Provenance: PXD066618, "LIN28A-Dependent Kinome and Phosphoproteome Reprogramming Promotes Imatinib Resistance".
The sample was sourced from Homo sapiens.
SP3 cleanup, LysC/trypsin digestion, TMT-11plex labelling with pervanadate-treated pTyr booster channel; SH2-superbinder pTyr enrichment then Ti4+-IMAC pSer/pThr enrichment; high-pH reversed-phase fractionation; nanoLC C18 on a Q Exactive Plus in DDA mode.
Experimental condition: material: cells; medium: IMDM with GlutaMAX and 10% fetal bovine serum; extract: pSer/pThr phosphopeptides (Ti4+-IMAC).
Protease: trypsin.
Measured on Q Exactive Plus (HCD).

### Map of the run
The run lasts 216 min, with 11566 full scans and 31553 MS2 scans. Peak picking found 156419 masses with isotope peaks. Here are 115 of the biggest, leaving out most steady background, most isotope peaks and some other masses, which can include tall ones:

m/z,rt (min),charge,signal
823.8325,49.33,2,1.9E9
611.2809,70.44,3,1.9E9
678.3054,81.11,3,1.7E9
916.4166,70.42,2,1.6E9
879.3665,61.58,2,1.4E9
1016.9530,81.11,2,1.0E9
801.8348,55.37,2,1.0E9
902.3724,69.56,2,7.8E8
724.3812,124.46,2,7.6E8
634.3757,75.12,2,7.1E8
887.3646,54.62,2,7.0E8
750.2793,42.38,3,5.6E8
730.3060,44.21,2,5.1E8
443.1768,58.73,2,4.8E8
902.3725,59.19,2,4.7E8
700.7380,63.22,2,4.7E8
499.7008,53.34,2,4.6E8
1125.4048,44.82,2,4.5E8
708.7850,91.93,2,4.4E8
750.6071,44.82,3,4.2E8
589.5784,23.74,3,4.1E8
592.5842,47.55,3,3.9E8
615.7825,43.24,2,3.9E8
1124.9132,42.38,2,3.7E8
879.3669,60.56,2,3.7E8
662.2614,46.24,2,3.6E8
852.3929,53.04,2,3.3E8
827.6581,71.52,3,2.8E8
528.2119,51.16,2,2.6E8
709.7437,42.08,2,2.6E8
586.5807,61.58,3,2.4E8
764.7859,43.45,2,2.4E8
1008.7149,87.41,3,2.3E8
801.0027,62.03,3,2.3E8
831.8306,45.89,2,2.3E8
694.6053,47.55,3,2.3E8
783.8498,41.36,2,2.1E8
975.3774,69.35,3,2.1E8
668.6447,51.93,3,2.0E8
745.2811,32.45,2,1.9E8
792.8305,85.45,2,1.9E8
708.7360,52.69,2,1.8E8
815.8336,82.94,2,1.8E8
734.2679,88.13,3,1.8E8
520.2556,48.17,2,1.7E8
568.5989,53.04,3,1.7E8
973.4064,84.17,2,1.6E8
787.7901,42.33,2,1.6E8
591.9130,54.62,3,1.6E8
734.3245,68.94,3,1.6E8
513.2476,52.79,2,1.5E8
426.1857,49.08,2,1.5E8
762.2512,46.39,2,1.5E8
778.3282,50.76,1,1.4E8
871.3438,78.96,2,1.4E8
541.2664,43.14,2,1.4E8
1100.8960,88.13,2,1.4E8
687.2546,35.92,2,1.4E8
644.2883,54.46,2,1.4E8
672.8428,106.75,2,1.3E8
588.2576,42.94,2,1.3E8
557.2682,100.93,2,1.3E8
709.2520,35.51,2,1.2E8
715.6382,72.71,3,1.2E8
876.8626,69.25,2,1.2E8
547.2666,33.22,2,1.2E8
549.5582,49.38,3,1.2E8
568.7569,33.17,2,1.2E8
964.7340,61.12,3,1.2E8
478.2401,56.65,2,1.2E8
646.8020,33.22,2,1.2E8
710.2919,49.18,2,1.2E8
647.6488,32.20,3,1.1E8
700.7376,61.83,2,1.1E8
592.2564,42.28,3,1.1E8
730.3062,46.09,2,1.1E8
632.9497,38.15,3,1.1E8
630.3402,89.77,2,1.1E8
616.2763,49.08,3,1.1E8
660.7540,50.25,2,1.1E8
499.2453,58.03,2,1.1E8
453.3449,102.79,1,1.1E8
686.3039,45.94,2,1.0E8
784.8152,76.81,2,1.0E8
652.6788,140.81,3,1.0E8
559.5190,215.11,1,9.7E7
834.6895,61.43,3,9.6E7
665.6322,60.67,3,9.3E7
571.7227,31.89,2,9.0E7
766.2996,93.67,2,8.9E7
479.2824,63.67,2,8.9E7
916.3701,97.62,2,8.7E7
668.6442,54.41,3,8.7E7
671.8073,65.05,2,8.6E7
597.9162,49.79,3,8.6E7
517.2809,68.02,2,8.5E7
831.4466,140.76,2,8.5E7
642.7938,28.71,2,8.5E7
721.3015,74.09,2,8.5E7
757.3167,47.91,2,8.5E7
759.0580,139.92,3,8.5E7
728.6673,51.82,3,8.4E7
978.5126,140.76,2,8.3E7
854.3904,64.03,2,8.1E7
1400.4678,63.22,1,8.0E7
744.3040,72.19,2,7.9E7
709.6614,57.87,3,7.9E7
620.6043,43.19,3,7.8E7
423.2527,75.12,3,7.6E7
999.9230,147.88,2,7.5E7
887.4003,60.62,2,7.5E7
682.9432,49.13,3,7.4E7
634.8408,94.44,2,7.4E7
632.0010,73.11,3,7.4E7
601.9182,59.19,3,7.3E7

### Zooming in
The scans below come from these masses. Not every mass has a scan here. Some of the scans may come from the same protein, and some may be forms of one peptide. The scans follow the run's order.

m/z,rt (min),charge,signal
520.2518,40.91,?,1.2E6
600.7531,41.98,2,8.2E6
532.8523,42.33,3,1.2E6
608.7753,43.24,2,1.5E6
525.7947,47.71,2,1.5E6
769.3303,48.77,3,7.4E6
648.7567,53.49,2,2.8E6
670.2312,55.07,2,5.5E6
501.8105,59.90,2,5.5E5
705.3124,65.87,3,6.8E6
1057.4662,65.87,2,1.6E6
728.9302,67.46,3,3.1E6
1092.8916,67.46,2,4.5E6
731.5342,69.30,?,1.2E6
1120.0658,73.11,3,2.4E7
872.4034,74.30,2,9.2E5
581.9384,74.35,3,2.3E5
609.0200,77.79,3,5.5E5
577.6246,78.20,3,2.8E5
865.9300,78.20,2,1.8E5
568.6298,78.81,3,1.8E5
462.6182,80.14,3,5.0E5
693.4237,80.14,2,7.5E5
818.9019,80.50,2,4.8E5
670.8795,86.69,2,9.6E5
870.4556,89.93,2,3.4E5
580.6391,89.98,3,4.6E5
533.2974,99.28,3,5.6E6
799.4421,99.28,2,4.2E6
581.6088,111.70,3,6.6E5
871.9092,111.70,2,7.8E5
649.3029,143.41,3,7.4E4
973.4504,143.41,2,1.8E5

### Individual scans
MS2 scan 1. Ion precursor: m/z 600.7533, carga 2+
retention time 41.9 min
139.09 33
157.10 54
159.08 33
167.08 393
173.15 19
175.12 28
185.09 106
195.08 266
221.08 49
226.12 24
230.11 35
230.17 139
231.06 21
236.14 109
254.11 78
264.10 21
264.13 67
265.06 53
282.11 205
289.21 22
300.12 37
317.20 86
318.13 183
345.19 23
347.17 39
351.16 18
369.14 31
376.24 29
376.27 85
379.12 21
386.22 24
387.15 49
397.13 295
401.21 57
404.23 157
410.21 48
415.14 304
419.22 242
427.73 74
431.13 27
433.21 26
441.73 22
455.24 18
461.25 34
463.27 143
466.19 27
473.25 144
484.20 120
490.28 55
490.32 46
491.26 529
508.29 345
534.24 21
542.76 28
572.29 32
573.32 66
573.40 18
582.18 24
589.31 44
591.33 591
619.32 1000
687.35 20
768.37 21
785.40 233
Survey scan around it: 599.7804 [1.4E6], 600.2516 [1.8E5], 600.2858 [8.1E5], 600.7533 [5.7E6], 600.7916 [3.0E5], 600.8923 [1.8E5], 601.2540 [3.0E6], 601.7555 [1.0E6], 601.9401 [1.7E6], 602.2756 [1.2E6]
What each peak is:
619.32 → b(4)
591.33 → a(4)
491.26 → b(3)
785.40 → b(6)-H3PO4
318.13 → y(3)
404.23 → b(2)
473.25 → b(3)-H2O
463.27 → a(3)
230.17 → whole tag
484.20 → y(5)-H3PO4
317.20 → b(1)
221.08 → y(2)
387.15 → y(4)-H3PO4
300.12 → y(3)-H2O
376.24 → a(2)
386.22 → b(2)-H2O
582.18 → y(5)
289.21 → a(1)
Candidates, best first:
1. (+229.16)-SSSQPS(+79.97)PSD (near certain, 99%)
Protein: Variable charge X-linked protein 1 (VCX, Q9H320) (or a close relative)

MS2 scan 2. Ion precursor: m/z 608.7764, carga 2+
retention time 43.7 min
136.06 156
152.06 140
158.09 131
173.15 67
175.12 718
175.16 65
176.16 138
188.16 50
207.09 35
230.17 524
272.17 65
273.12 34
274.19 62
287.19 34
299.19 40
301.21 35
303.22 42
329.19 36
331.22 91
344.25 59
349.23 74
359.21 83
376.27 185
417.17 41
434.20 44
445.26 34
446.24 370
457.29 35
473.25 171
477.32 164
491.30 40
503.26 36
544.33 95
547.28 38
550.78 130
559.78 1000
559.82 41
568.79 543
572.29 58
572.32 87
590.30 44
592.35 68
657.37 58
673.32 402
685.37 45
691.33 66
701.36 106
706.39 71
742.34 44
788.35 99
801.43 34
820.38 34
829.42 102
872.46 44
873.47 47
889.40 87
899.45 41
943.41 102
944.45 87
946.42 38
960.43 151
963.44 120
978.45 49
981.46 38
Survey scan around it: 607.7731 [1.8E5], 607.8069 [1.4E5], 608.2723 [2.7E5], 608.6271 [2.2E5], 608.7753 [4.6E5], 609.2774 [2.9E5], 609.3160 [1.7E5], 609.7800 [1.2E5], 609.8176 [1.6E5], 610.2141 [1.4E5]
What each peak is:
559.78 → precursor-H3PO4^2
175.12 → y(1)
230.17 → whole tag
673.32 → y(7)-H3PO4
446.24 → b(2)
158.09 → y(1)-NH3
829.42 → b(7)-H3PO4
788.35 → y(8)-H3PO4
331.22 → b(1)
944.45 → b(8)-H3PO4
572.29 → b(4)-H3PO4
685.37 → b(5)-H3PO4
434.20 → y(4)
303.22 → a(1)
417.17 → y(4)-NH3
547.28 → y(5)
503.26 → b(3)
273.12 → y(2)-NH3
Candidates, best first:
1. (+229.16)-TDGS(+79.97)ISGDR (near certain, 99%)
Protein: RNA-binding protein FXR2 (FXR2, P51116)

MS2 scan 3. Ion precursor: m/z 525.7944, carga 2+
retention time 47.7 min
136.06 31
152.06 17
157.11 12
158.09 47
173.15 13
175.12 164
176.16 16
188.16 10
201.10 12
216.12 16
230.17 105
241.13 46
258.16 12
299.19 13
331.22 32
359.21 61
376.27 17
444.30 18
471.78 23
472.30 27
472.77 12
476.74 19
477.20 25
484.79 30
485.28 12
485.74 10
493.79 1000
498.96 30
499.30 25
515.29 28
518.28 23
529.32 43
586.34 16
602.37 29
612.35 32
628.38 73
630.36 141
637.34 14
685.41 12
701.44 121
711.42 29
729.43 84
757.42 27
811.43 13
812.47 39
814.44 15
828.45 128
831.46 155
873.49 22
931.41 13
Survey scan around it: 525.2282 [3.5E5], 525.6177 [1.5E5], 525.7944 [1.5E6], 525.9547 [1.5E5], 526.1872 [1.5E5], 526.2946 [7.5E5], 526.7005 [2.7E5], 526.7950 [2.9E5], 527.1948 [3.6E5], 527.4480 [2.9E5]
What each peak is:
493.79 → precursor-CH4SO^2
175.12 → y(1)
630.36 → b(4)
701.44 → a(5)
230.17 → whole tag
729.43 → b(5)
628.38 → y(6)-CH4SO
359.21 → b(1)
158.09 → y(1)-NH3
529.32 → b(3)
812.47 → b(6)-CH4SO
612.35 → b(4)-H2O
331.22 → a(1)
711.42 → b(5)-H2O
602.37 → a(4)
515.29 → y(5)-CH4SO
472.30 → b(2)
444.30 → a(2)
258.16 → y(2)-CH4SO
157.11 → y(1)-H2O
Candidates, best first:
1. (+229.16)-ELGTVM(+15.99)R (near certain, 99%)
Protein: Calmodulin-1 (CALM1, P0DP23) (or a close relative)

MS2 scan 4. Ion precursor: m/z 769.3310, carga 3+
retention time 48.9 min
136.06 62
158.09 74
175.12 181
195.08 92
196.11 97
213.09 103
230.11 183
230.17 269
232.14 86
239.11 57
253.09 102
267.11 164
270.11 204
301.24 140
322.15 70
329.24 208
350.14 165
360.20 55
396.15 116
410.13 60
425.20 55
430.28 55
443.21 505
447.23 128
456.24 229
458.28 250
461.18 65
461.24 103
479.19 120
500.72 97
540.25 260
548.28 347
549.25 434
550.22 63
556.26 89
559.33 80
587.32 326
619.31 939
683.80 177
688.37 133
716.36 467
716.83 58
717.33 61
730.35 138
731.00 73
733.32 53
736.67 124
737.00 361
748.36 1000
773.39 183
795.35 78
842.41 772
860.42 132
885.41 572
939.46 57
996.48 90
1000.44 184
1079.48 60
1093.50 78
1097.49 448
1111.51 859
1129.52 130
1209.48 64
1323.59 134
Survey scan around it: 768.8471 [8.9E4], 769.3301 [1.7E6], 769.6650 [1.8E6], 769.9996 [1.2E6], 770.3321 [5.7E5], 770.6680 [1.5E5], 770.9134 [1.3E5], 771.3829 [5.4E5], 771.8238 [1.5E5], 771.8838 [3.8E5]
What each peak is:
748.36 → y(7)
619.31 → y(6)
1111.51 → b(9)-H3PO4
842.41 → b(6)-H3PO4
885.41 → y(8)
443.21 → y(8)^2
716.36 → b(4)
1097.49 → y(10)
549.25 → y(10)^2
548.28 → y(5)
587.32 → b(3)
230.17 → whole tag
540.25 → y(10)-H2O^2
458.28 → b(2)
329.24 → b(1)
270.11 → int(PGD)
1000.44 → y(9)
230.11 → int(TQ)
773.39 → b(5)
175.12 → y(1)
683.80 → y(13)^2
350.14 → int(PDH)
267.11 → int(HE)
301.24 → a(1)
730.35 → y(7)-H2O
1323.59 → b(11)-H3PO4
688.37 → a(4)
736.67 → precursor-H3PO4^3
479.19 → int(PDHE)
213.09 → int(DP)
461.24 → y(4)
253.09 → int(DH)
500.72 → y(9)^2
996.48 → b(8)-H3PO4
232.14 → y(2)
559.33 → a(3)
795.35 → b(13)-H3PO4^2
158.09 → y(1)-NH3
1209.48 → b(9)
550.22 → int(PDHEA)
1079.48 → y(10)-H2O
939.46 → b(7)-H3PO4
239.11 → int(HE-CO)
360.20 → y(3)
430.28 → a(2)
Candidates, best first:
1. (+229.16)-VEEEGS(+79.97)PGDPDHEASTQGR (near certain, 99%)
Protein: Opioid growth factor receptor (OGFR, Q9NZT2)

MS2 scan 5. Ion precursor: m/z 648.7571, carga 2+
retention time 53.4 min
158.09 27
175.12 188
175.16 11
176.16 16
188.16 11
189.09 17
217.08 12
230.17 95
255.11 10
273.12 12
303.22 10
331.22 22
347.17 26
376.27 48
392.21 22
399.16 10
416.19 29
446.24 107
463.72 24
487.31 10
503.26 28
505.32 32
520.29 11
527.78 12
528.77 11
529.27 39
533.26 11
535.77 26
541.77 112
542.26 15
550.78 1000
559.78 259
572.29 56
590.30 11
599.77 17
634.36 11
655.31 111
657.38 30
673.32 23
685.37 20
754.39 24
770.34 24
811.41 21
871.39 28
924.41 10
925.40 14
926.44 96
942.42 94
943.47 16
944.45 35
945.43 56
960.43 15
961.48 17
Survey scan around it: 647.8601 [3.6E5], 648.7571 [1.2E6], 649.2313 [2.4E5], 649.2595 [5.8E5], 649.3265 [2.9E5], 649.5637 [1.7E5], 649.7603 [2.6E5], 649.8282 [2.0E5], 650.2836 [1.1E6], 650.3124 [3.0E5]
Compared with scan 2, this peptide measures about 79.96 Da heavier. Recurring here: that scan's b(1), b(2), b(3) and y(1).
What each peak is:
175.12 → y(1)
446.24 → b(2)
230.17 → whole tag
572.29 → b(4)-H3PO4
529.27 → y(5)-H3PO4
416.19 → y(4)-H3PO4
503.26 → b(3)
158.09 → y(1)-NH3
347.17 → y(3)
331.22 → b(1)
685.37 → b(5)-H3PO4
599.77 → precursor-H3PO4^2
273.12 → y(2)-NH3
303.22 → a(1)
Candidates, best first:
1. (+229.16)-TDGS(+79.97)IS(+79.97)GDR (near certain, 99%)
Protein: RNA-binding protein FXR2 (FXR2, P51116)

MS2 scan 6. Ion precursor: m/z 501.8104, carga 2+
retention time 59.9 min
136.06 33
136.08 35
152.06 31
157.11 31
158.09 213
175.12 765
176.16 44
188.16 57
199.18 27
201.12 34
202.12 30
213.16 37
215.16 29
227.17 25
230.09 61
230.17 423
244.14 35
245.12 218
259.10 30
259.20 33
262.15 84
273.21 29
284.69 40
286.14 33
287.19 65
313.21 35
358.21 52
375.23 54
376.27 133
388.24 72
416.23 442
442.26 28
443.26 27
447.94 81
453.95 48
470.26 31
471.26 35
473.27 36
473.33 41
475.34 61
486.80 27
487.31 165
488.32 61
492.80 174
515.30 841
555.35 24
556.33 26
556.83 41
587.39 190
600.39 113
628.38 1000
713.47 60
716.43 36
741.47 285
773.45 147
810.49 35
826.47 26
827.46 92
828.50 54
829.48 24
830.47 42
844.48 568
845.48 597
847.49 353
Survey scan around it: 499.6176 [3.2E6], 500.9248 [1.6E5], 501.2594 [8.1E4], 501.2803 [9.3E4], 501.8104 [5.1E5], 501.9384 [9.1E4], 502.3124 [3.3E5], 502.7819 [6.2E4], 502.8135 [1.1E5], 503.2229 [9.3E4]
What each peak is:
628.38 → b(4)
515.30 → b(3)
175.12 → y(1)
416.23 → b(2)
230.17 → whole tag
741.47 → b(5)
245.12 → y(2)-NH3
158.09 → y(1)-NH3
587.39 → y(5)
492.80 → precursor-H2O^2
487.31 → a(3)
600.39 → a(4)
262.15 → y(2)
388.24 → a(2)
287.19 → b(1)
488.32 → y(4)
713.47 → a(5)
375.23 → y(3)
828.50 → b(6)
358.21 → y(3)-NH3
213.16 → int(VL)
716.43 → y(6)
244.14 → y(2)-H2O
810.49 → b(6)-H2O
201.12 → int(IS)
259.20 → a(1)
157.11 → y(1)-H2O
199.18 → int(LI-CO)
227.17 → int(LI)
Candidates, best first:
1. (+229.16)-GEVLISR (toss-up, 50%)
2. (+229.16)-GEVLLSR (toss-up, 50%)
Protein: AP-2 complex subunit mu (AP2M1, Q96CW1) (or a close relative)

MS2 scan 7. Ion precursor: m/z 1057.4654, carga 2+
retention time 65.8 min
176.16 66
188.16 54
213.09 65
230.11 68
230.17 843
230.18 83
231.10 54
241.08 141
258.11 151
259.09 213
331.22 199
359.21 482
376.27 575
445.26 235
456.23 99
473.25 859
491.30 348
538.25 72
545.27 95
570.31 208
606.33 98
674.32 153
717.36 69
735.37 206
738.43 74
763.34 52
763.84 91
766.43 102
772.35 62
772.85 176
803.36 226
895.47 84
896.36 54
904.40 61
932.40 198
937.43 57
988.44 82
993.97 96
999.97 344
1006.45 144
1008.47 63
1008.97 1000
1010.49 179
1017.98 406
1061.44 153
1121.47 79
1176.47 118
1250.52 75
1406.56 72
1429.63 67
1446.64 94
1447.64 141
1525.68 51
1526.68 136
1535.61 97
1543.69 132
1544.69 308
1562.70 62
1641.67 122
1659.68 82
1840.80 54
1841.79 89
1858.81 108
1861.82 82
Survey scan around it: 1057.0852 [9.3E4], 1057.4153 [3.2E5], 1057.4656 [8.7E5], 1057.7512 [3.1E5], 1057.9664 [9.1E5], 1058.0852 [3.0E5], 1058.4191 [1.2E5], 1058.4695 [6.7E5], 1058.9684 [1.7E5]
What each peak is:
473.25 → b(2)
230.17 → whole tag
376.27 → y(1)
359.21 → b(1)
491.30 → y(2)
445.26 → a(2)
570.31 → b(3)
735.37 → y(4)
331.22 → a(1)
1010.49 → b(7)
1006.45 → y(7)-H3PO4
1447.64 → y(11)-H3PO4+i
1543.69 → y(12)-H3PO4
1641.67 → y(12)
766.43 → b(5)
456.23 → b(2)-NH3
606.33 → y(3)
1446.64 → y(11)-H3PO4
895.47 → b(6)
1121.47 → y(8)-H3PO4
1250.52 → y(9)-H3PO4
738.43 → a(5)
538.25 → int(PPVED)
717.36 → y(4)-H2O
1008.47 → precursor-H3PO4^2
772.35 → y(12)-H3PO4^2
937.43 → y(6)
Candidates, best first:
1. (+229.16)-ENPPVEDS(+79.97)SDEDDK(+229.16) (very likely, 95%)
2. (+229.16)-ENPPVEDSS(+79.97)DEDDK(+229.16) (long shot, 5%)
Protein: Dolichyl-diphosphooligosaccharide--protein glycosyltransferase subunit STT3B (STT3B, Q8TCJ2)

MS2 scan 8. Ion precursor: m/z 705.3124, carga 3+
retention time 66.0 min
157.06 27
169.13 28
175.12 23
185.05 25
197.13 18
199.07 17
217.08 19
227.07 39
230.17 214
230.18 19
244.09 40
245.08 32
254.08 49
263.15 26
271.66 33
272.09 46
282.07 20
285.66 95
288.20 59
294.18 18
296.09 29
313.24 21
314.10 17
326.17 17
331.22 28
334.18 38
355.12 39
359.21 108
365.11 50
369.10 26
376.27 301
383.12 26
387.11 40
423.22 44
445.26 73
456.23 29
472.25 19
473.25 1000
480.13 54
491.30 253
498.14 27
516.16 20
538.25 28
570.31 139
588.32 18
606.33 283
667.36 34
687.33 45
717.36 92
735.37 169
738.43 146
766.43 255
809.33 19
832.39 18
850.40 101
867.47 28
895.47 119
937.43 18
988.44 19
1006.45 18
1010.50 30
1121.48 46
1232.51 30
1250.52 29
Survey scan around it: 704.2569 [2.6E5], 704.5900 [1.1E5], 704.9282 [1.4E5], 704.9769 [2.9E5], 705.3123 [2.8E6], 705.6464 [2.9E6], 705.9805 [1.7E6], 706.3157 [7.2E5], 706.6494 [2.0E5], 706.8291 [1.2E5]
Same neutral mass as scan 7, in a different charge state and at about the same time. Shared peaks include scan 7's b(5), b(6), b(7), y(1), y(2), y(3), y(4) and y(6).
What each peak is:
473.25 → b(2)
376.27 → y(1)
606.33 → y(3)
766.43 → b(5)
491.30 → y(2)
230.17 → whole tag
735.37 → y(4)
738.43 → a(5)
570.31 → b(3)
895.47 → b(6)
359.21 → b(1)
850.40 → y(5)
717.36 → y(4)-H2O
445.26 → a(2)
1121.48 → y(8)-H3PO4
423.22 → int(PPVE)
227.07 → int(ED-H2O)
667.36 → b(4)
245.08 → int(ED)
1010.50 → b(7)
456.23 → b(2)-NH3
1250.52 → y(9)-H3PO4
331.22 → a(1)
169.13 → int(PV-CO)
867.47 → a(6)
538.25 → int(PPVED)
217.08 → int(ED-CO)
937.43 → y(6)
588.32 → y(3)-H2O
294.18 → int(PPV)
197.13 → int(PV)
832.39 → y(5)-H2O
1006.45 → y(7)-H3PO4
326.17 → int(PVE)
Candidates, best first:
1. (+229.16)-ENPPVEDS(+79.97)SDEDDK(+229.16) (very likely, 90%)
2. (+229.16)-ENPPVEDSS(+79.97)DEDDK(+229.16) (long shot, 10%)
Protein: Dolichyl-diphosphooligosaccharide--protein glycosyltransferase subunit STT3B (STT3B, Q8TCJ2)

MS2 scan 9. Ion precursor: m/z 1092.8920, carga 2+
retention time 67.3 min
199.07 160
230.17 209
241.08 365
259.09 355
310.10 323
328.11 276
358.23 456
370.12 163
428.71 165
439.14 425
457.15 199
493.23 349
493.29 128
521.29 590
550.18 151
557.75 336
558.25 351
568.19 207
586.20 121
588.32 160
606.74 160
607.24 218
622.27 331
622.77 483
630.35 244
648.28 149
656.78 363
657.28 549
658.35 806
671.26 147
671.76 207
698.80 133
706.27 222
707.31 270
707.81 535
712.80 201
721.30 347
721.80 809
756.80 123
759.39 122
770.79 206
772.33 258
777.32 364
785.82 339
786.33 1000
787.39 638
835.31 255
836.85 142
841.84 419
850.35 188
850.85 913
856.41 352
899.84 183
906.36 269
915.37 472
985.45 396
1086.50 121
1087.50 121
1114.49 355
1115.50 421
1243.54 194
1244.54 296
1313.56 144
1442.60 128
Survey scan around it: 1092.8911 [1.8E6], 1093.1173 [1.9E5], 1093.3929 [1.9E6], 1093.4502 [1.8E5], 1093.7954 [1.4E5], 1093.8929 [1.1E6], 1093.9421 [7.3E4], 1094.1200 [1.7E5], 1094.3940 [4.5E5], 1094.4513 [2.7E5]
What each peak is:
658.35 → b(3)
787.39 → b(4)
521.29 → b(2)
622.77 → b(8)-H3PO4^2+i
358.23 → b(1)
1115.50 → b(7)-H3PO4+i
985.45 → b(6)-H3PO4
1114.49 → b(7)-H3PO4
856.41 → b(5)-H3PO4
558.25 → b(7)-H3PO4^2+i
557.75 → b(7)-H3PO4^2
622.27 → b(8)-H3PO4^2
1244.54 → b(8)-H3PO4+i
630.35 → a(3)
607.24 → b(7)^2+i
230.17 → whole tag
671.76 → b(8)^2+i
1243.54 → b(8)-H3PO4
606.74 → b(7)^2
671.26 → b(8)^2
493.29 → a(2)
759.39 → a(4)
Candidates, best first:
1. (+229.16)-QYHES(+79.97)EEES(+79.97)EEEEAA (near certain, 99%)
Protein: Probable RNA-binding protein EIF1AD (EIF1AD, Q8N9N8)

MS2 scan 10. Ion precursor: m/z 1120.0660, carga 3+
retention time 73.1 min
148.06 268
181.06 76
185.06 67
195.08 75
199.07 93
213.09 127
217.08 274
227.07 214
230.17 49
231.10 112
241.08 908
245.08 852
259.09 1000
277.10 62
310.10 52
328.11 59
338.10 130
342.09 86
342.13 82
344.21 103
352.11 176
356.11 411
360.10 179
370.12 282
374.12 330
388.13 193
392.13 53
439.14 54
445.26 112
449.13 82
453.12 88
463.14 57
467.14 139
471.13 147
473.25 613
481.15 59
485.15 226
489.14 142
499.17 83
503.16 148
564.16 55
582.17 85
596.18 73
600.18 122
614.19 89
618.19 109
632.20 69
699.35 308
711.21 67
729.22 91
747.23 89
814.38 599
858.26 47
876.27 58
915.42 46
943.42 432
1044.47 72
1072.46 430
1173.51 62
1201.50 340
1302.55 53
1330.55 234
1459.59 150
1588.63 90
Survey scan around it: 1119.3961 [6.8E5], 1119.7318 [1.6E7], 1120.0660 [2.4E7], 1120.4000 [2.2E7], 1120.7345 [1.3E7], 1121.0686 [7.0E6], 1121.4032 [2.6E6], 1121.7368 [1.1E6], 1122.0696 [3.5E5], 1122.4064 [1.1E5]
What each peak is:
259.09 → y(2)-H2O
245.08 → int(ED)
473.25 → b(2)
814.38 → b(5)
943.42 → b(6)
1072.46 → b(7)
1201.50 → b(8)
374.12 → y(3)-H2O
699.35 → b(4)
370.12 → int(EEE-H2O)
217.08 → int(ED-CO)
148.06 → y(1)
1330.55 → b(9)
227.07 → int(ED-H2O)
388.13 → int(EEE)
360.10 → int(DED)
1459.59 → b(10)
503.16 → y(4)-H2O
489.14 → int(EDED)
445.26 → a(2)
618.19 → y(5)-H2O
344.21 → b(1)
1588.63 → b(11)
747.23 → y(6)-H2O
342.09 → int(DED-H2O)
342.13 → int(PED)
1044.47 → a(7)
1173.51 → a(8)
277.10 → y(2)
876.27 → y(7)-H2O
1302.55 → a(9)
392.13 → y(3)
230.17 → whole tag
915.42 → a(6)
Candidates, best first:
1. (+229.16)-NEPEDEEEEEEEEDEDEEEEDEDEE isolated at M+1 (near certain, 99%)
Protein: High mobility group protein B2 (HMGB2, P26583)

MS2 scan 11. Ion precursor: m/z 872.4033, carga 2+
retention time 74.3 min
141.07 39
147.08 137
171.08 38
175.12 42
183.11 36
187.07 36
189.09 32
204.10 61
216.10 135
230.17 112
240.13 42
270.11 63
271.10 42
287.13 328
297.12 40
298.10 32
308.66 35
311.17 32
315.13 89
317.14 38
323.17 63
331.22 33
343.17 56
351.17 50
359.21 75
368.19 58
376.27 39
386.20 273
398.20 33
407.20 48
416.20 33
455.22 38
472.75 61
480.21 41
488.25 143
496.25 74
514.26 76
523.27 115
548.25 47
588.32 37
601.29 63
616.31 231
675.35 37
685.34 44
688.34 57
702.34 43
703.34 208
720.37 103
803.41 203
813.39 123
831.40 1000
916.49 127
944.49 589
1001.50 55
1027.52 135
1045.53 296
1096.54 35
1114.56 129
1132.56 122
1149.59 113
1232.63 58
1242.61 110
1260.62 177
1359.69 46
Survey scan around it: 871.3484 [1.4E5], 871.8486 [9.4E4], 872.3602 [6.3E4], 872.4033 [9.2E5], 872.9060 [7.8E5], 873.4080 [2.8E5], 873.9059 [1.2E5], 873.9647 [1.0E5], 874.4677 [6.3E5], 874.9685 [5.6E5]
What each peak is:
831.40 → b(5)
944.49 → b(6)
287.13 → y(3)-H3PO4
1045.53 → b(7)
386.20 → y(4)-H3PO4
616.31 → b(3)
703.34 → b(4)
803.41 → a(5)
1260.62 → b(9)
488.25 → b(2)
147.08 → y(1)
1027.52 → b(7)-H2O
216.10 → int(QS)
1114.56 → b(8)-H2O
916.49 → a(6)
813.39 → b(5)-H2O
1132.56 → b(8)
230.17 → whole tag
1242.61 → b(9)-H2O
514.26 → y(5)-H3PO4
359.21 → b(1)
601.29 → y(6)-H3PO4
204.10 → y(2)
1232.63 → a(9)
1359.69 → b(10)
685.34 → b(4)-H2O
702.34 → y(7)-H3PO4
171.08 → int(TS-H2O)
317.14 → int(TSQ)
675.35 → a(4)
588.32 → a(3)
187.07 → y(2)-NH3
331.22 → a(1)
189.09 → int(TS)
Candidates, best first:
1. (+229.16)-EEQSQITSQVT(+79.97)GQ (near certain, 99%)
Protein: AP-2 complex subunit mu (AP2M1, Q96CW1)

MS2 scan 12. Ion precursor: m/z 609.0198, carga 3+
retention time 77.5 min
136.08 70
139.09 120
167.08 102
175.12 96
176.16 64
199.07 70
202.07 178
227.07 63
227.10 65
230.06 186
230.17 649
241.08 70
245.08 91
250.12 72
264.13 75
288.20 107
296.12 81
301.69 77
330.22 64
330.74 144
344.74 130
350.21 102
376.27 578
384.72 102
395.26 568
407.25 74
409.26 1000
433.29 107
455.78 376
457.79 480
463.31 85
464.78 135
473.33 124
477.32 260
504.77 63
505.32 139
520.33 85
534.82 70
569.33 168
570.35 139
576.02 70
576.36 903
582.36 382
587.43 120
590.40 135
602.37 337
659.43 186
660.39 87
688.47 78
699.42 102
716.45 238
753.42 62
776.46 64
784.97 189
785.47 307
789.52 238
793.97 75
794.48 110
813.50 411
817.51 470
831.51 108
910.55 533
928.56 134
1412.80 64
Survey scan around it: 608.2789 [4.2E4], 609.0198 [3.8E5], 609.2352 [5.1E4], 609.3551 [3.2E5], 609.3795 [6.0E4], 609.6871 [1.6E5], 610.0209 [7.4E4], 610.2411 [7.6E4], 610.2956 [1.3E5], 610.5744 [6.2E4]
What each peak is:
409.26 → b(3)^2
576.36 → precursor-H3PO4^3
230.17 → whole tag
376.27 → y(1)
910.55 → y(7)-H3PO4
457.79 → b(4)^2
817.51 → b(3)
813.50 → y(6)-H3PO4
455.78 → y(7)-H3PO4^2
477.32 → y(2)
716.45 → y(5)-H3PO4
789.52 → a(3)
659.43 → y(4)-H3PO4
569.33 → b(7)-H3PO4^2
590.40 → y(3)
344.74 → b(2)^2
587.43 → b(1)
688.47 → b(2)
407.25 → y(6)-H3PO4^2
534.82 → b(6)^2
227.10 → int(EP)
330.22 → y(4)-H3PO4^2
504.77 → y(7)^2
Candidates, best first:
1. (+229.16)-K(+229.16)TEPPGS(+79.97)ITK(+229.16) (near certain, 99%)
Protein: Hemogen (HEMGN, Q9BXL5)

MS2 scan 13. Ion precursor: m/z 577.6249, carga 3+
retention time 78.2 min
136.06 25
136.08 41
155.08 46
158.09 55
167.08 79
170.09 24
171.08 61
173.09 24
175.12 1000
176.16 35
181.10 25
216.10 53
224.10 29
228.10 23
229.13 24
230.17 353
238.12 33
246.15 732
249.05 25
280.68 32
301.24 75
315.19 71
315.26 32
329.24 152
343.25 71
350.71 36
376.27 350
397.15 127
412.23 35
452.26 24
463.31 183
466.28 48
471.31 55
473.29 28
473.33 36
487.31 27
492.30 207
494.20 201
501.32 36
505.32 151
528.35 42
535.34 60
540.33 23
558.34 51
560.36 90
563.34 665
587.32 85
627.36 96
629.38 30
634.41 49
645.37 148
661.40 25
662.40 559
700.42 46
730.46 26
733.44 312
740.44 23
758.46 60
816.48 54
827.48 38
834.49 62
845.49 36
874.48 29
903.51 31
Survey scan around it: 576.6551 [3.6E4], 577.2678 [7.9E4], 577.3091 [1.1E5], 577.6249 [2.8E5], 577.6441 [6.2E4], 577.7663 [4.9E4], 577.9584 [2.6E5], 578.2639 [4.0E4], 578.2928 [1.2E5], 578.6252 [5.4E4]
What each peak is:
175.12 → y(1)
246.15 → y(2)
563.34 → b(3)
662.40 → b(4)
230.17 → whole tag
733.44 → b(5)
492.30 → b(2)
494.20 → y(4)
329.24 → b(1)
397.15 → y(3)
301.24 → a(1)
834.49 → b(6)
535.34 → a(3)
158.09 → y(1)-NH3
816.48 → b(6)-H2O
216.10 → int(TN)
634.41 → a(4)
155.08 → int(AT-H2O)
136.08 → imm(Y)
903.51 → b(7)-H2O
249.05 → int(PC(+47.98))
229.13 → y(2)-NH3
173.09 → int(AT)
Candidates, best first:
1. (+229.16)-VYAVATSTNTPC(+47.98)AR (very likely, 90%)
Protein: Cleavage and polyadenylation specificity factor subunit 1 (CPSF1, Q10570)

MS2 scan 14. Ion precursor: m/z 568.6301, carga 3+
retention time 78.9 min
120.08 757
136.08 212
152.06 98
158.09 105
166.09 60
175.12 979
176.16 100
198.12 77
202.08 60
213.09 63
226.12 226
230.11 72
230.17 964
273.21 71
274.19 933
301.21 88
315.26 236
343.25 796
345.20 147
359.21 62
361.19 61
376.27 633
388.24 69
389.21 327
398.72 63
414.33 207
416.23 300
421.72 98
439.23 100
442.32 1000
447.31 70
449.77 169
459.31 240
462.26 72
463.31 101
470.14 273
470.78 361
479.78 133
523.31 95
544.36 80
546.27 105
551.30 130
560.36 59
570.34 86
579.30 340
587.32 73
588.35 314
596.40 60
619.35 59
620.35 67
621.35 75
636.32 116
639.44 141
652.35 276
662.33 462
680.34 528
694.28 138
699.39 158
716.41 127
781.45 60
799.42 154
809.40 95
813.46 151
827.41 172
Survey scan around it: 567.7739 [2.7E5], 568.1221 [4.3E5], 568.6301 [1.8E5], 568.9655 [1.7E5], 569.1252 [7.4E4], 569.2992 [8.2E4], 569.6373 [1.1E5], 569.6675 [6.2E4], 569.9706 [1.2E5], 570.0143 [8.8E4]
What each peak is:
230.17 → whole tag
120.08 → imm(F)
376.27 → y(1)
680.34 → b(4)
662.33 → b(4)-H2O
579.30 → b(3)
588.35 → y(3)-CH4SO
416.23 → b(2)
652.35 → y(3)
459.31 → y(2)-CH4SO
136.08 → imm(Y)
827.41 → b(5)
799.42 → a(5)
813.46 → y(5)-CH4SO
345.20 → b(1)
551.30 → a(3)
716.41 → y(4)-CH4SO
439.23 → y(5)^2
809.40 → b(5)-H2O
523.31 → y(2)
388.24 → a(2)
Candidates, best first:
1. (+229.16)-DAYTFPQEM(+15.99)K(+229.16) (near certain, 99%)
Protein: Hemogen (HEMGN, Q9BXL5)

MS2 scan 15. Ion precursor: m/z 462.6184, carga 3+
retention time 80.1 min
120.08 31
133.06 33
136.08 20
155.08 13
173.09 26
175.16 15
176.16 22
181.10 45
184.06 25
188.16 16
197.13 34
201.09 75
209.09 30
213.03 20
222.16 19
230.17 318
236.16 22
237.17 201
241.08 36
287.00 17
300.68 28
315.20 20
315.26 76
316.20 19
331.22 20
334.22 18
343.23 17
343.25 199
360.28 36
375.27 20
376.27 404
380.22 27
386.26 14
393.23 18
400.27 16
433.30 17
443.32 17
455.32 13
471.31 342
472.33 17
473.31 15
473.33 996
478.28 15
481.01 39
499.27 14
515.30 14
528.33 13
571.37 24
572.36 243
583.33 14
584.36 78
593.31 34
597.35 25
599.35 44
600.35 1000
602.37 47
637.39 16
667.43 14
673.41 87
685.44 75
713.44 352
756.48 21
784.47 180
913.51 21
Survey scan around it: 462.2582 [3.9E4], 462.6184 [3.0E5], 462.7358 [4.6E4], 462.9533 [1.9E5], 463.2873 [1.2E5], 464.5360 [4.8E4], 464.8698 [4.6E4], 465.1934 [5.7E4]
What each peak is:
600.35 → b(3)
473.33 → y(2)
376.27 → y(1)
713.44 → b(4)
471.31 → b(2)
230.17 → whole tag
572.36 → a(3)
237.17 → y(2)^2
343.25 → b(1)
784.47 → b(5)
673.41 → y(4)
584.36 → y(3)-H2O
315.26 → a(1)
201.09 → int(AE)
685.44 → a(4)
602.37 → y(3)
173.09 → int(AE-CO)
756.48 → a(5)
913.51 → b(6)
443.32 → a(2)
583.33 → b(3)-NH3
455.32 → y(2)-H2O
Candidates, best first:
1. (+229.16)-IQEIAEPK(+229.16) (near certain, 99%)
Protein: Hemogen (HEMGN, Q9BXL5)

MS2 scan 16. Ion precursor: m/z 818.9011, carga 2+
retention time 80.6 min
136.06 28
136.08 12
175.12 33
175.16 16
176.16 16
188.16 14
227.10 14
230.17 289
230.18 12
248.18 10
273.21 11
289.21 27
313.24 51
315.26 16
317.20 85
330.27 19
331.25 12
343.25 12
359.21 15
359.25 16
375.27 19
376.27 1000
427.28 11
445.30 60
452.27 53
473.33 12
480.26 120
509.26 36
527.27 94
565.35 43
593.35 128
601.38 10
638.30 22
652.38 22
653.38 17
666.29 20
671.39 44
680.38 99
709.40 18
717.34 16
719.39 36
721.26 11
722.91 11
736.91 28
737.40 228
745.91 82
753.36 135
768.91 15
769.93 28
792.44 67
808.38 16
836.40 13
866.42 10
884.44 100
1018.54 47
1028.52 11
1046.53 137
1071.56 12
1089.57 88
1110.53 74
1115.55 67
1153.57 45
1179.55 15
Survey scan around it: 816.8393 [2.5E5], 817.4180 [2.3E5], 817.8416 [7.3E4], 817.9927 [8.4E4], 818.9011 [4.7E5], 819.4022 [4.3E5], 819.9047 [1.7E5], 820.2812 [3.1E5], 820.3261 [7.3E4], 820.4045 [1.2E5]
What each peak is:
376.27 → y(1)
230.17 → whole tag
737.40 → b(5)
1046.53 → b(8)-CH4SO
753.36 → y(4)
593.35 → b(3)
480.26 → b(2)
884.44 → b(6)
680.38 → b(4)
527.27 → y(2)
317.20 → b(1)
1110.53 → b(8)
452.27 → a(2)
565.35 → a(3)
719.39 → b(5)-H2O
509.26 → y(2)-H2O
289.21 → a(1)
638.30 → y(3)-H2O
652.38 → a(4)
709.40 → a(5)
359.25 → y(1)-NH3
227.10 → int(PE)
836.40 → y(5)-CH4SO
136.08 → imm(Y)
866.42 → b(6)-H2O
Candidates, best first:
1. (+229.16)-SYLSGM(+15.99)PEC(+47.98)K(+229.16) (very likely, 90%)
Protein: AP-2 complex subunit mu (AP2M1, Q96CW1)

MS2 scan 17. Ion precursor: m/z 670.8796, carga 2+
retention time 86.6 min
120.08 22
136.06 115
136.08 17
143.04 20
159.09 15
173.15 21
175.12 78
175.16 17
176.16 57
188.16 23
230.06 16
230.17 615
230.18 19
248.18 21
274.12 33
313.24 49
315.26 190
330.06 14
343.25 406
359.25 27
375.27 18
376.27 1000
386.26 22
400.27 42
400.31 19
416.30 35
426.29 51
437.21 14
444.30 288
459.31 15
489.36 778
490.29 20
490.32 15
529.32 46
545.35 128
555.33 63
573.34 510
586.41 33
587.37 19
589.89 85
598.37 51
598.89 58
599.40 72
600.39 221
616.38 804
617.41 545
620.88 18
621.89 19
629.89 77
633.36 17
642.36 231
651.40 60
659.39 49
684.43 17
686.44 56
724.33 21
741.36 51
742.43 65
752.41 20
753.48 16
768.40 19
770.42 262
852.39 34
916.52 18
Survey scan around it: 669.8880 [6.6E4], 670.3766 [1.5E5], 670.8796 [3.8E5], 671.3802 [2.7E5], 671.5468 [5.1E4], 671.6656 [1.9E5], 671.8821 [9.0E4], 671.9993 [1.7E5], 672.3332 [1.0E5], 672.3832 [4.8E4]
What each peak is:
376.27 → y(1)
489.36 → y(2)
230.17 → whole tag
617.41 → y(3)
573.34 → b(3)
343.25 → b(1)
444.30 → b(2)
600.39 → y(3)-NH3
315.26 → a(1)
545.35 → a(3)
599.40 → y(3)-H2O
555.33 → b(3)-H2O
426.29 → b(2)-H2O
416.30 → a(2)
852.39 → b(5)
359.25 → y(1)-NH3
724.33 → b(4)
768.40 → y(4)
Candidates, best first:
1. (+229.16)-LTEC(+47.98)QLK(+229.16) (very likely, 90%)
Protein: Double-stranded RNA-specific adenosine deaminase (ADAR, P55265)

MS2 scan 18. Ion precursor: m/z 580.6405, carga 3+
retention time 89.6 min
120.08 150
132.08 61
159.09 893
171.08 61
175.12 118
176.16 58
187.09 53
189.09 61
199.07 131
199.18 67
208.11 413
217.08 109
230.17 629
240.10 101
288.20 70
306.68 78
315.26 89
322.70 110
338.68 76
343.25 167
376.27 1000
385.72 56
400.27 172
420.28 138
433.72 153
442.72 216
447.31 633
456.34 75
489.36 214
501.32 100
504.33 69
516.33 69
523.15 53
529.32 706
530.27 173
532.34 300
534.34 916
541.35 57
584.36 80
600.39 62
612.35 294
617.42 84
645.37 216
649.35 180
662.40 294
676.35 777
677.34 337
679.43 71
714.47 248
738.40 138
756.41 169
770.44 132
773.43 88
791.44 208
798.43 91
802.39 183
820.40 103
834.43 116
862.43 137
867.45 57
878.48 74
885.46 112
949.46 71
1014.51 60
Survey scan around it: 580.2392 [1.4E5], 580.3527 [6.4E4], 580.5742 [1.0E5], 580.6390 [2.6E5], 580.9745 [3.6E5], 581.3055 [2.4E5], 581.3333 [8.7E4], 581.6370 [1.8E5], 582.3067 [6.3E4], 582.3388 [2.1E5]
What each peak is:
376.27 → y(1)
534.34 → y(3)
159.09 → imm(W)
676.35 → b(4)
529.32 → b(3)
447.31 → y(2)
230.17 → whole tag
612.35 → b(4)-CH4SO
662.40 → y(4)
645.37 → y(4)-NH3
791.44 → y(5)
400.27 → b(2)
343.25 → b(1)
862.43 → b(5)
199.07 → int(SE-H2O)
834.43 → a(5)
885.46 → b(6)-CH4SO
322.70 → y(4)-H2O^2
217.08 → int(SE)
501.32 → a(3)
798.43 → b(5)-CH4SO
315.26 → a(1)
773.43 → y(5)-H2O
878.48 → y(6)
949.46 → b(6)
516.33 → y(3)-H2O
189.09 → int(SE-CO)
1014.51 → b(7)-CH4SO
Candidates, best first:
1. (+229.16)-LGEM(+15.99)WSEQSAK(+229.16) (near certain, 99%)
Protein: High mobility group protein B2 (HMGB2, P26583)

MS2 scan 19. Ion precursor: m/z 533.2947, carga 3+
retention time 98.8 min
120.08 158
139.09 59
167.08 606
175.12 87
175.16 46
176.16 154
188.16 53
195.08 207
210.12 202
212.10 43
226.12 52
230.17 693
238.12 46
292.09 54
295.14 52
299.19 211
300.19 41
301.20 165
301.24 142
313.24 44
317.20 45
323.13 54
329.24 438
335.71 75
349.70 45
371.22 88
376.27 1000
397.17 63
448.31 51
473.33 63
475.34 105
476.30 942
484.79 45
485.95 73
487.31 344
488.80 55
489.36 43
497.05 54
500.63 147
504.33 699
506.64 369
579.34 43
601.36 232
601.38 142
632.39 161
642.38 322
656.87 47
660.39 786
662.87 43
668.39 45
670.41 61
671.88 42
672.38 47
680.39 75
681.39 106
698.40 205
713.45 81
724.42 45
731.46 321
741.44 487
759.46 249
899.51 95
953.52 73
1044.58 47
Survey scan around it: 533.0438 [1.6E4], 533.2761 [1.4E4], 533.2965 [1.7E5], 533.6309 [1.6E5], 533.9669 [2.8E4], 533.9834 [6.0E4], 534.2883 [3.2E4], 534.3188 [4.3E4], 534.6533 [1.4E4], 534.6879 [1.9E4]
What each peak is:
376.27 → y(1)
476.30 → b(2)
660.39 → b(4)
504.33 → y(2)
230.17 → whole tag
741.44 → b(5)-H2O
329.24 → b(1)
487.31 → y(2)-NH3
642.38 → b(4)-H2O
731.46 → a(5)
759.46 → b(5)
301.20 → y(3)^2
632.39 → a(4)
120.08 → imm(F)
500.63 → precursor-H3PO4^3
301.24 → a(1)
601.38 → y(3)
899.51 → b(7)-H3PO4
371.22 → y(5)-H3PO4^2
335.71 → y(4)-H3PO4^2
670.41 → y(4)-H3PO4
226.12 → int(PQ)
448.31 → a(2)
Candidates, best first:
1. (+229.16)-VFPSVAS(+79.97)PQK(+229.16) (near certain, 99%)
Protein: Hemogen (HEMGN, Q9BXL5)

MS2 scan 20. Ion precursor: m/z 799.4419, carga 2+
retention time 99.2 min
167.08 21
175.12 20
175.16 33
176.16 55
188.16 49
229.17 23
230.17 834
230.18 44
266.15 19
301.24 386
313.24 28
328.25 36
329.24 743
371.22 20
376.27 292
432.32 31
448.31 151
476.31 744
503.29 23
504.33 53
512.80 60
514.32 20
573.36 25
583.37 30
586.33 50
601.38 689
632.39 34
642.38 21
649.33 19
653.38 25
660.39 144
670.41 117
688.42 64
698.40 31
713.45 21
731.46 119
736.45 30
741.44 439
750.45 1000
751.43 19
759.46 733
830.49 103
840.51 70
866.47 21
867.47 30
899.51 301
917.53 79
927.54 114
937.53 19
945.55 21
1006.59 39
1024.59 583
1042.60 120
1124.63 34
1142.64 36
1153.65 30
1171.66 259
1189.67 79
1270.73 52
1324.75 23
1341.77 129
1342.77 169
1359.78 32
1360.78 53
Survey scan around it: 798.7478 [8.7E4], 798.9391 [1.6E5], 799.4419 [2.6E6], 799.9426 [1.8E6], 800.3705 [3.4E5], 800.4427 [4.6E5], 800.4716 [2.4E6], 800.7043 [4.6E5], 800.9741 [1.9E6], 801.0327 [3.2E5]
Same neutral mass as scan 19, in a different charge state and at about the same time. Recurring here: scan 19's b(1), b(2), b(4), b(5), y(1), y(2) and y(3).
What each peak is:
750.45 → precursor-H3PO4^2
230.17 → whole tag
476.31 → b(2)
329.24 → b(1)
759.46 → b(5)
601.38 → y(3)
1024.59 → y(8)-H3PO4
741.44 → b(5)-H2O
301.24 → a(1)
899.51 → b(7)-H3PO4
376.27 → y(1)
1171.66 → y(9)-H3PO4
448.31 → a(2)
660.39 → b(4)
731.46 → a(5)
670.41 → y(4)-H3PO4
927.54 → y(7)-H3PO4
830.49 → b(6)
840.51 → y(6)-H3PO4
512.80 → y(8)-H3PO4^2
504.33 → y(2)
586.33 → y(9)-H3PO4^2
1124.63 → b(9)-H3PO4
632.39 → a(4)
583.37 → y(3)-H2O
573.36 → b(3)
642.38 → b(4)-H2O
371.22 → y(5)-H3PO4^2
Candidates, best first:
1. (+229.16)-VFPSVAS(+79.97)PQK(+229.16) (near certain, 99%)
Protein: Hemogen (HEMGN, Q9BXL5)

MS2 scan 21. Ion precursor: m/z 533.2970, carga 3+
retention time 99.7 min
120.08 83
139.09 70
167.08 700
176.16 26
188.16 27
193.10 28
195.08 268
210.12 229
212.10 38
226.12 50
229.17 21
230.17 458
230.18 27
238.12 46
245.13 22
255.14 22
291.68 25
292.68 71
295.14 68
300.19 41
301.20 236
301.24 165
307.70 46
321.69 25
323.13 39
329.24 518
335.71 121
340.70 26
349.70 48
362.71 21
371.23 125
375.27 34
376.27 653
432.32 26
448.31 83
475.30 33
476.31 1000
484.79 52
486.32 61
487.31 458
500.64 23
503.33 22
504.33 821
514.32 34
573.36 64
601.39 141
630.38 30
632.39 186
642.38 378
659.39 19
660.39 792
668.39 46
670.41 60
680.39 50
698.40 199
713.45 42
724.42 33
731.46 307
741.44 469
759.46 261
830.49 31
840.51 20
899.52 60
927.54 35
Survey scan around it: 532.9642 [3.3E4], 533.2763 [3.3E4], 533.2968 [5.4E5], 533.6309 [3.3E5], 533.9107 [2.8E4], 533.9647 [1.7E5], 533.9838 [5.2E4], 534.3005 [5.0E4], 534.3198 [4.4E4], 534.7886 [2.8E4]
The same neutral mass as scan 20, in a different charge state. Shared peaks include scan 20's b(2), b(3), b(4), b(5), b(6), y(1), y(2) and y(3).
What each peak is:
476.31 → b(2)
504.33 → y(2)
660.39 → b(4)
376.27 → y(1)
329.24 → b(1)
741.44 → b(5)-H2O
487.31 → y(2)-NH3
230.17 → whole tag
642.38 → b(4)-H2O
731.46 → a(5)
759.46 → b(5)
301.20 → y(3)^2
632.39 → a(4)
301.24 → a(1)
601.39 → y(3)
371.23 → y(5)-H3PO4^2
335.71 → y(4)-H3PO4^2
448.31 → a(2)
120.08 → imm(F)
292.68 → y(3)-NH3^2
573.36 → b(3)
486.32 → y(2)-H2O
670.41 → y(4)-H3PO4
899.52 → b(7)-H3PO4
226.12 → int(PQ)
927.54 → y(7)-H3PO4
830.49 → b(6)
500.64 → precursor-H3PO4^3
245.13 → int(FP)
840.51 → y(6)-H3PO4
Candidates, best first:
1. (+229.16)-VFPSVAS(+79.97)PQK(+229.16) (near certain, 99%)
Protein: Hemogen (HEMGN, Q9BXL5)

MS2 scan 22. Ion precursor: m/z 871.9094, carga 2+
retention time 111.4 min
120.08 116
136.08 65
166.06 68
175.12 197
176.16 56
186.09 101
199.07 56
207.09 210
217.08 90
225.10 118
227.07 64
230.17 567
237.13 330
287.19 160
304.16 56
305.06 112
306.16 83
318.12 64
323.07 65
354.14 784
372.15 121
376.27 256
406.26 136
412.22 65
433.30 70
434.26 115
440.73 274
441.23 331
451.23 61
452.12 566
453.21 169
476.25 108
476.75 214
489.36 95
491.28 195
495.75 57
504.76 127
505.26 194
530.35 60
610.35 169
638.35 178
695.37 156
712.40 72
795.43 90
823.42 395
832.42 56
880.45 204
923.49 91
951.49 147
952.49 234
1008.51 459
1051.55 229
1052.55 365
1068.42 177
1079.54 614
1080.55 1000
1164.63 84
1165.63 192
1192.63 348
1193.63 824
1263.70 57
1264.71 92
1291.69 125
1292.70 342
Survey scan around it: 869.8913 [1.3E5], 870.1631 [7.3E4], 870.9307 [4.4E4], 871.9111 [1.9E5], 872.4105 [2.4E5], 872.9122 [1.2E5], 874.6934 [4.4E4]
What each peak is:
354.14 → y(3)-H3PO4
1079.54 → b(10)
230.17 → whole tag
452.12 → y(3)
1008.51 → b(9)
823.42 → b(6)
1192.63 → b(11)
1051.55 → a(10)
880.45 → b(7)
491.28 → b(3)
638.35 → b(4)
453.21 → y(4)-H3PO4
610.35 → a(4)
287.19 → b(1)
695.37 → b(5)
951.49 → b(8)
406.26 → a(2)
1291.69 → b(12)
120.08 → imm(F)
434.26 → b(2)
186.09 → int(GAG)
923.49 → a(8)
217.08 → y(2)-H3PO4
795.43 → a(6)
1164.63 → a(11)
1263.70 → a(12)
Candidates, best first:
1. (+229.16)-GFGFGQGAGALVHS(+79.97)E (near certain, 99%)
Protein: Cysteine and glycine-rich protein 1 (CSRP1, P21291)

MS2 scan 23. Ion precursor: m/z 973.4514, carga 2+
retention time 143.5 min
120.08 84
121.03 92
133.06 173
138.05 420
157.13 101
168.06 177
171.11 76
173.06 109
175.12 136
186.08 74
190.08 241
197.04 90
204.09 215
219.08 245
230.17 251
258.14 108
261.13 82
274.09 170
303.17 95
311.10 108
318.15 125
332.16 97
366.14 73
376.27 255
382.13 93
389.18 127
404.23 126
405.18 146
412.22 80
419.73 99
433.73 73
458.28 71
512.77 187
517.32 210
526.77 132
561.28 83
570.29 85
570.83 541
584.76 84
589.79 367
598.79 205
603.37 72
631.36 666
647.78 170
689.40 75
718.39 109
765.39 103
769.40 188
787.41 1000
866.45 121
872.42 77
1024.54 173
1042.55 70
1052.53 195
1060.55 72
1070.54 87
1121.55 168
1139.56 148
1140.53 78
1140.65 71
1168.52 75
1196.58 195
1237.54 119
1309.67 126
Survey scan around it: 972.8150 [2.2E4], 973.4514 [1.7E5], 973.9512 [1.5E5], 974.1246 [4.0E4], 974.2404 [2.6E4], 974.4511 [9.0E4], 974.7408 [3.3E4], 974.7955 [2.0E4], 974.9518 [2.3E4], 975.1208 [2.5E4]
What each peak is:
787.41 → b(6)-H3PO4
631.36 → b(4)
230.17 → whole tag
190.08 → y(2)
517.32 → b(3)
133.06 → y(1)
405.18 → int(SGLM(+15.99))
389.18 → int(GLM(+15.99)A)
404.23 → b(2)
318.15 → int(GLM(+15.99))
1237.54 → b(9)-H2O
173.06 → y(2)-NH3
718.39 → b(5)
258.14 → int(SGL)
332.16 → int(LM(+15.99)A)
303.17 → y(3)
1070.54 → b(8)-H3PO4
1140.53 → a(8)
1168.52 → b(8)
603.37 → a(4)
Candidates, best first:
1. (+229.16)-SSLNSS(+79.97)PWSGLM(+15.99)ALGN (near certain, 99%)
Protein: Dolichyl-diphosphooligosaccharide--protein glycosyltransferase subunit STT3B (STT3B, Q8TCJ2)

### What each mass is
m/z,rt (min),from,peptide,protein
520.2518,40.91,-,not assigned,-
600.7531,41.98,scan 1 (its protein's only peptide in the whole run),(+229.16)-SSSQPS(+79.97)PSD,VCX (or a close relative) (rests on one peptide)
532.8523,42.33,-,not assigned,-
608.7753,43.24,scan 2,(+229.16)-TDGS(+79.97)ISGDR,FXR2
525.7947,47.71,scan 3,(+229.16)-ELGTVM(+15.99)R,CALM1 (or a close relative)
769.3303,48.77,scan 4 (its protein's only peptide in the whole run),(+229.16)-VEEEGS(+79.97)PGDPDHEASTQGR,OGFR (rests on one peptide)
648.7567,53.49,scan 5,(+229.16)-TDGS(+79.97)IS(+79.97)GDR,FXR2
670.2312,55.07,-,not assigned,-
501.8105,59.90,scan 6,(+229.16)-GEVLISR (I or L uncertain),AP2M1 (or a close relative)
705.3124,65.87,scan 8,(+229.16)-ENPPVEDS(+79.97)SDEDDK(+229.16) (site uncertain),STT3B
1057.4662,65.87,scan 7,(+229.16)-ENPPVEDS(+79.97)SDEDDK(+229.16) (site uncertain),STT3B
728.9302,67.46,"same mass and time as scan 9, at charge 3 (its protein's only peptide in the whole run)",(+229.16)-QYHES(+79.97)EEES(+79.97)EEEEAA,EIF1AD (rests on one peptide)
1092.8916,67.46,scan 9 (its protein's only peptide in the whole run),(+229.16)-QYHES(+79.97)EEES(+79.97)EEEEAA,EIF1AD (rests on one peptide)
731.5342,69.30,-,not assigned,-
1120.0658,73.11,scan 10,(+229.16)-NEPEDEEEEEEEEDEDEEEEDEDEE isolated at M+1,HMGB2
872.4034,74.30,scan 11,(+229.16)-EEQSQITSQVT(+79.97)GQ,AP2M1
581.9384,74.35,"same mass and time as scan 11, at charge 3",(+229.16)-EEQSQITSQVT(+79.97)GQ,AP2M1
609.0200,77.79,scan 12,(+229.16)-K(+229.16)TEPPGS(+79.97)ITK(+229.16),HEMGN
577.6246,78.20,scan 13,(+229.16)-VYAVATSTNTPC(+47.98)AR,CPSF1
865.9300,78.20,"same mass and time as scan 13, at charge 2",(+229.16)-VYAVATSTNTPC(+47.98)AR,CPSF1
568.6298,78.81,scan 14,(+229.16)-DAYTFPQEM(+15.99)K(+229.16),HEMGN
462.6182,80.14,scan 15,(+229.16)-IQEIAEPK(+229.16),HEMGN
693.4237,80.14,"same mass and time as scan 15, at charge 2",(+229.16)-IQEIAEPK(+229.16),HEMGN
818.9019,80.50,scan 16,(+229.16)-SYLSGM(+15.99)PEC(+47.98)K(+229.16),AP2M1
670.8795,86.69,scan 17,(+229.16)-LTEC(+47.98)QLK(+229.16),ADAR
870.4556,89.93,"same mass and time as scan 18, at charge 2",(+229.16)-LGEM(+15.99)WSEQSAK(+229.16),HMGB2
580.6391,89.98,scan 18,(+229.16)-LGEM(+15.99)WSEQSAK(+229.16),HMGB2
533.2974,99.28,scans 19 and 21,(+229.16)-VFPSVAS(+79.97)PQK(+229.16),HEMGN
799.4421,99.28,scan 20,(+229.16)-VFPSVAS(+79.97)PQK(+229.16),HEMGN
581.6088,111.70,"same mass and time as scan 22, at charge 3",(+229.16)-GFGFGQGAGALVHS(+79.97)E,CSRP1
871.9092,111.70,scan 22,(+229.16)-GFGFGQGAGALVHS(+79.97)E,CSRP1
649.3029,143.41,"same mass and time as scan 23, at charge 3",(+229.16)-SSLNSS(+79.97)PWSGLM(+15.99)ALGN,STT3B
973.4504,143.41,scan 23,(+229.16)-SSLNSS(+79.97)PWSGLM(+15.99)ALGN,STT3B

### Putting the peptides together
- Scans 6, 11 and 16: 3 peptides of AP-2 complex subunit mu (AP2M1, Q96CW1). These scans cover residues 12-18, 146-158 and 204-213 of its 435 residues. 1 of the peptides could also come from a close relative.
- Scans 7, 8 and 23: 2 peptides of Dolichyl-diphosphooligosaccharide--protein glycosyltransferase subunit STT3B (STT3B, Q8TCJ2). These scans cover residues 13-28 and 491-504 of its 826 residues.
- Scans 10 and 18: 2 peptides of High mobility group protein B2 (HMGB2, P26583). These scans cover residues 129-139 and 185-209 of its 209 residues.
- Scans 12, 14, 15, 19, 20 and 21: 4 peptides of Hemogen (HEMGN, Q9BXL5). These scans cover residues 107-126, 301-308 and 447-456 of its 484 residues.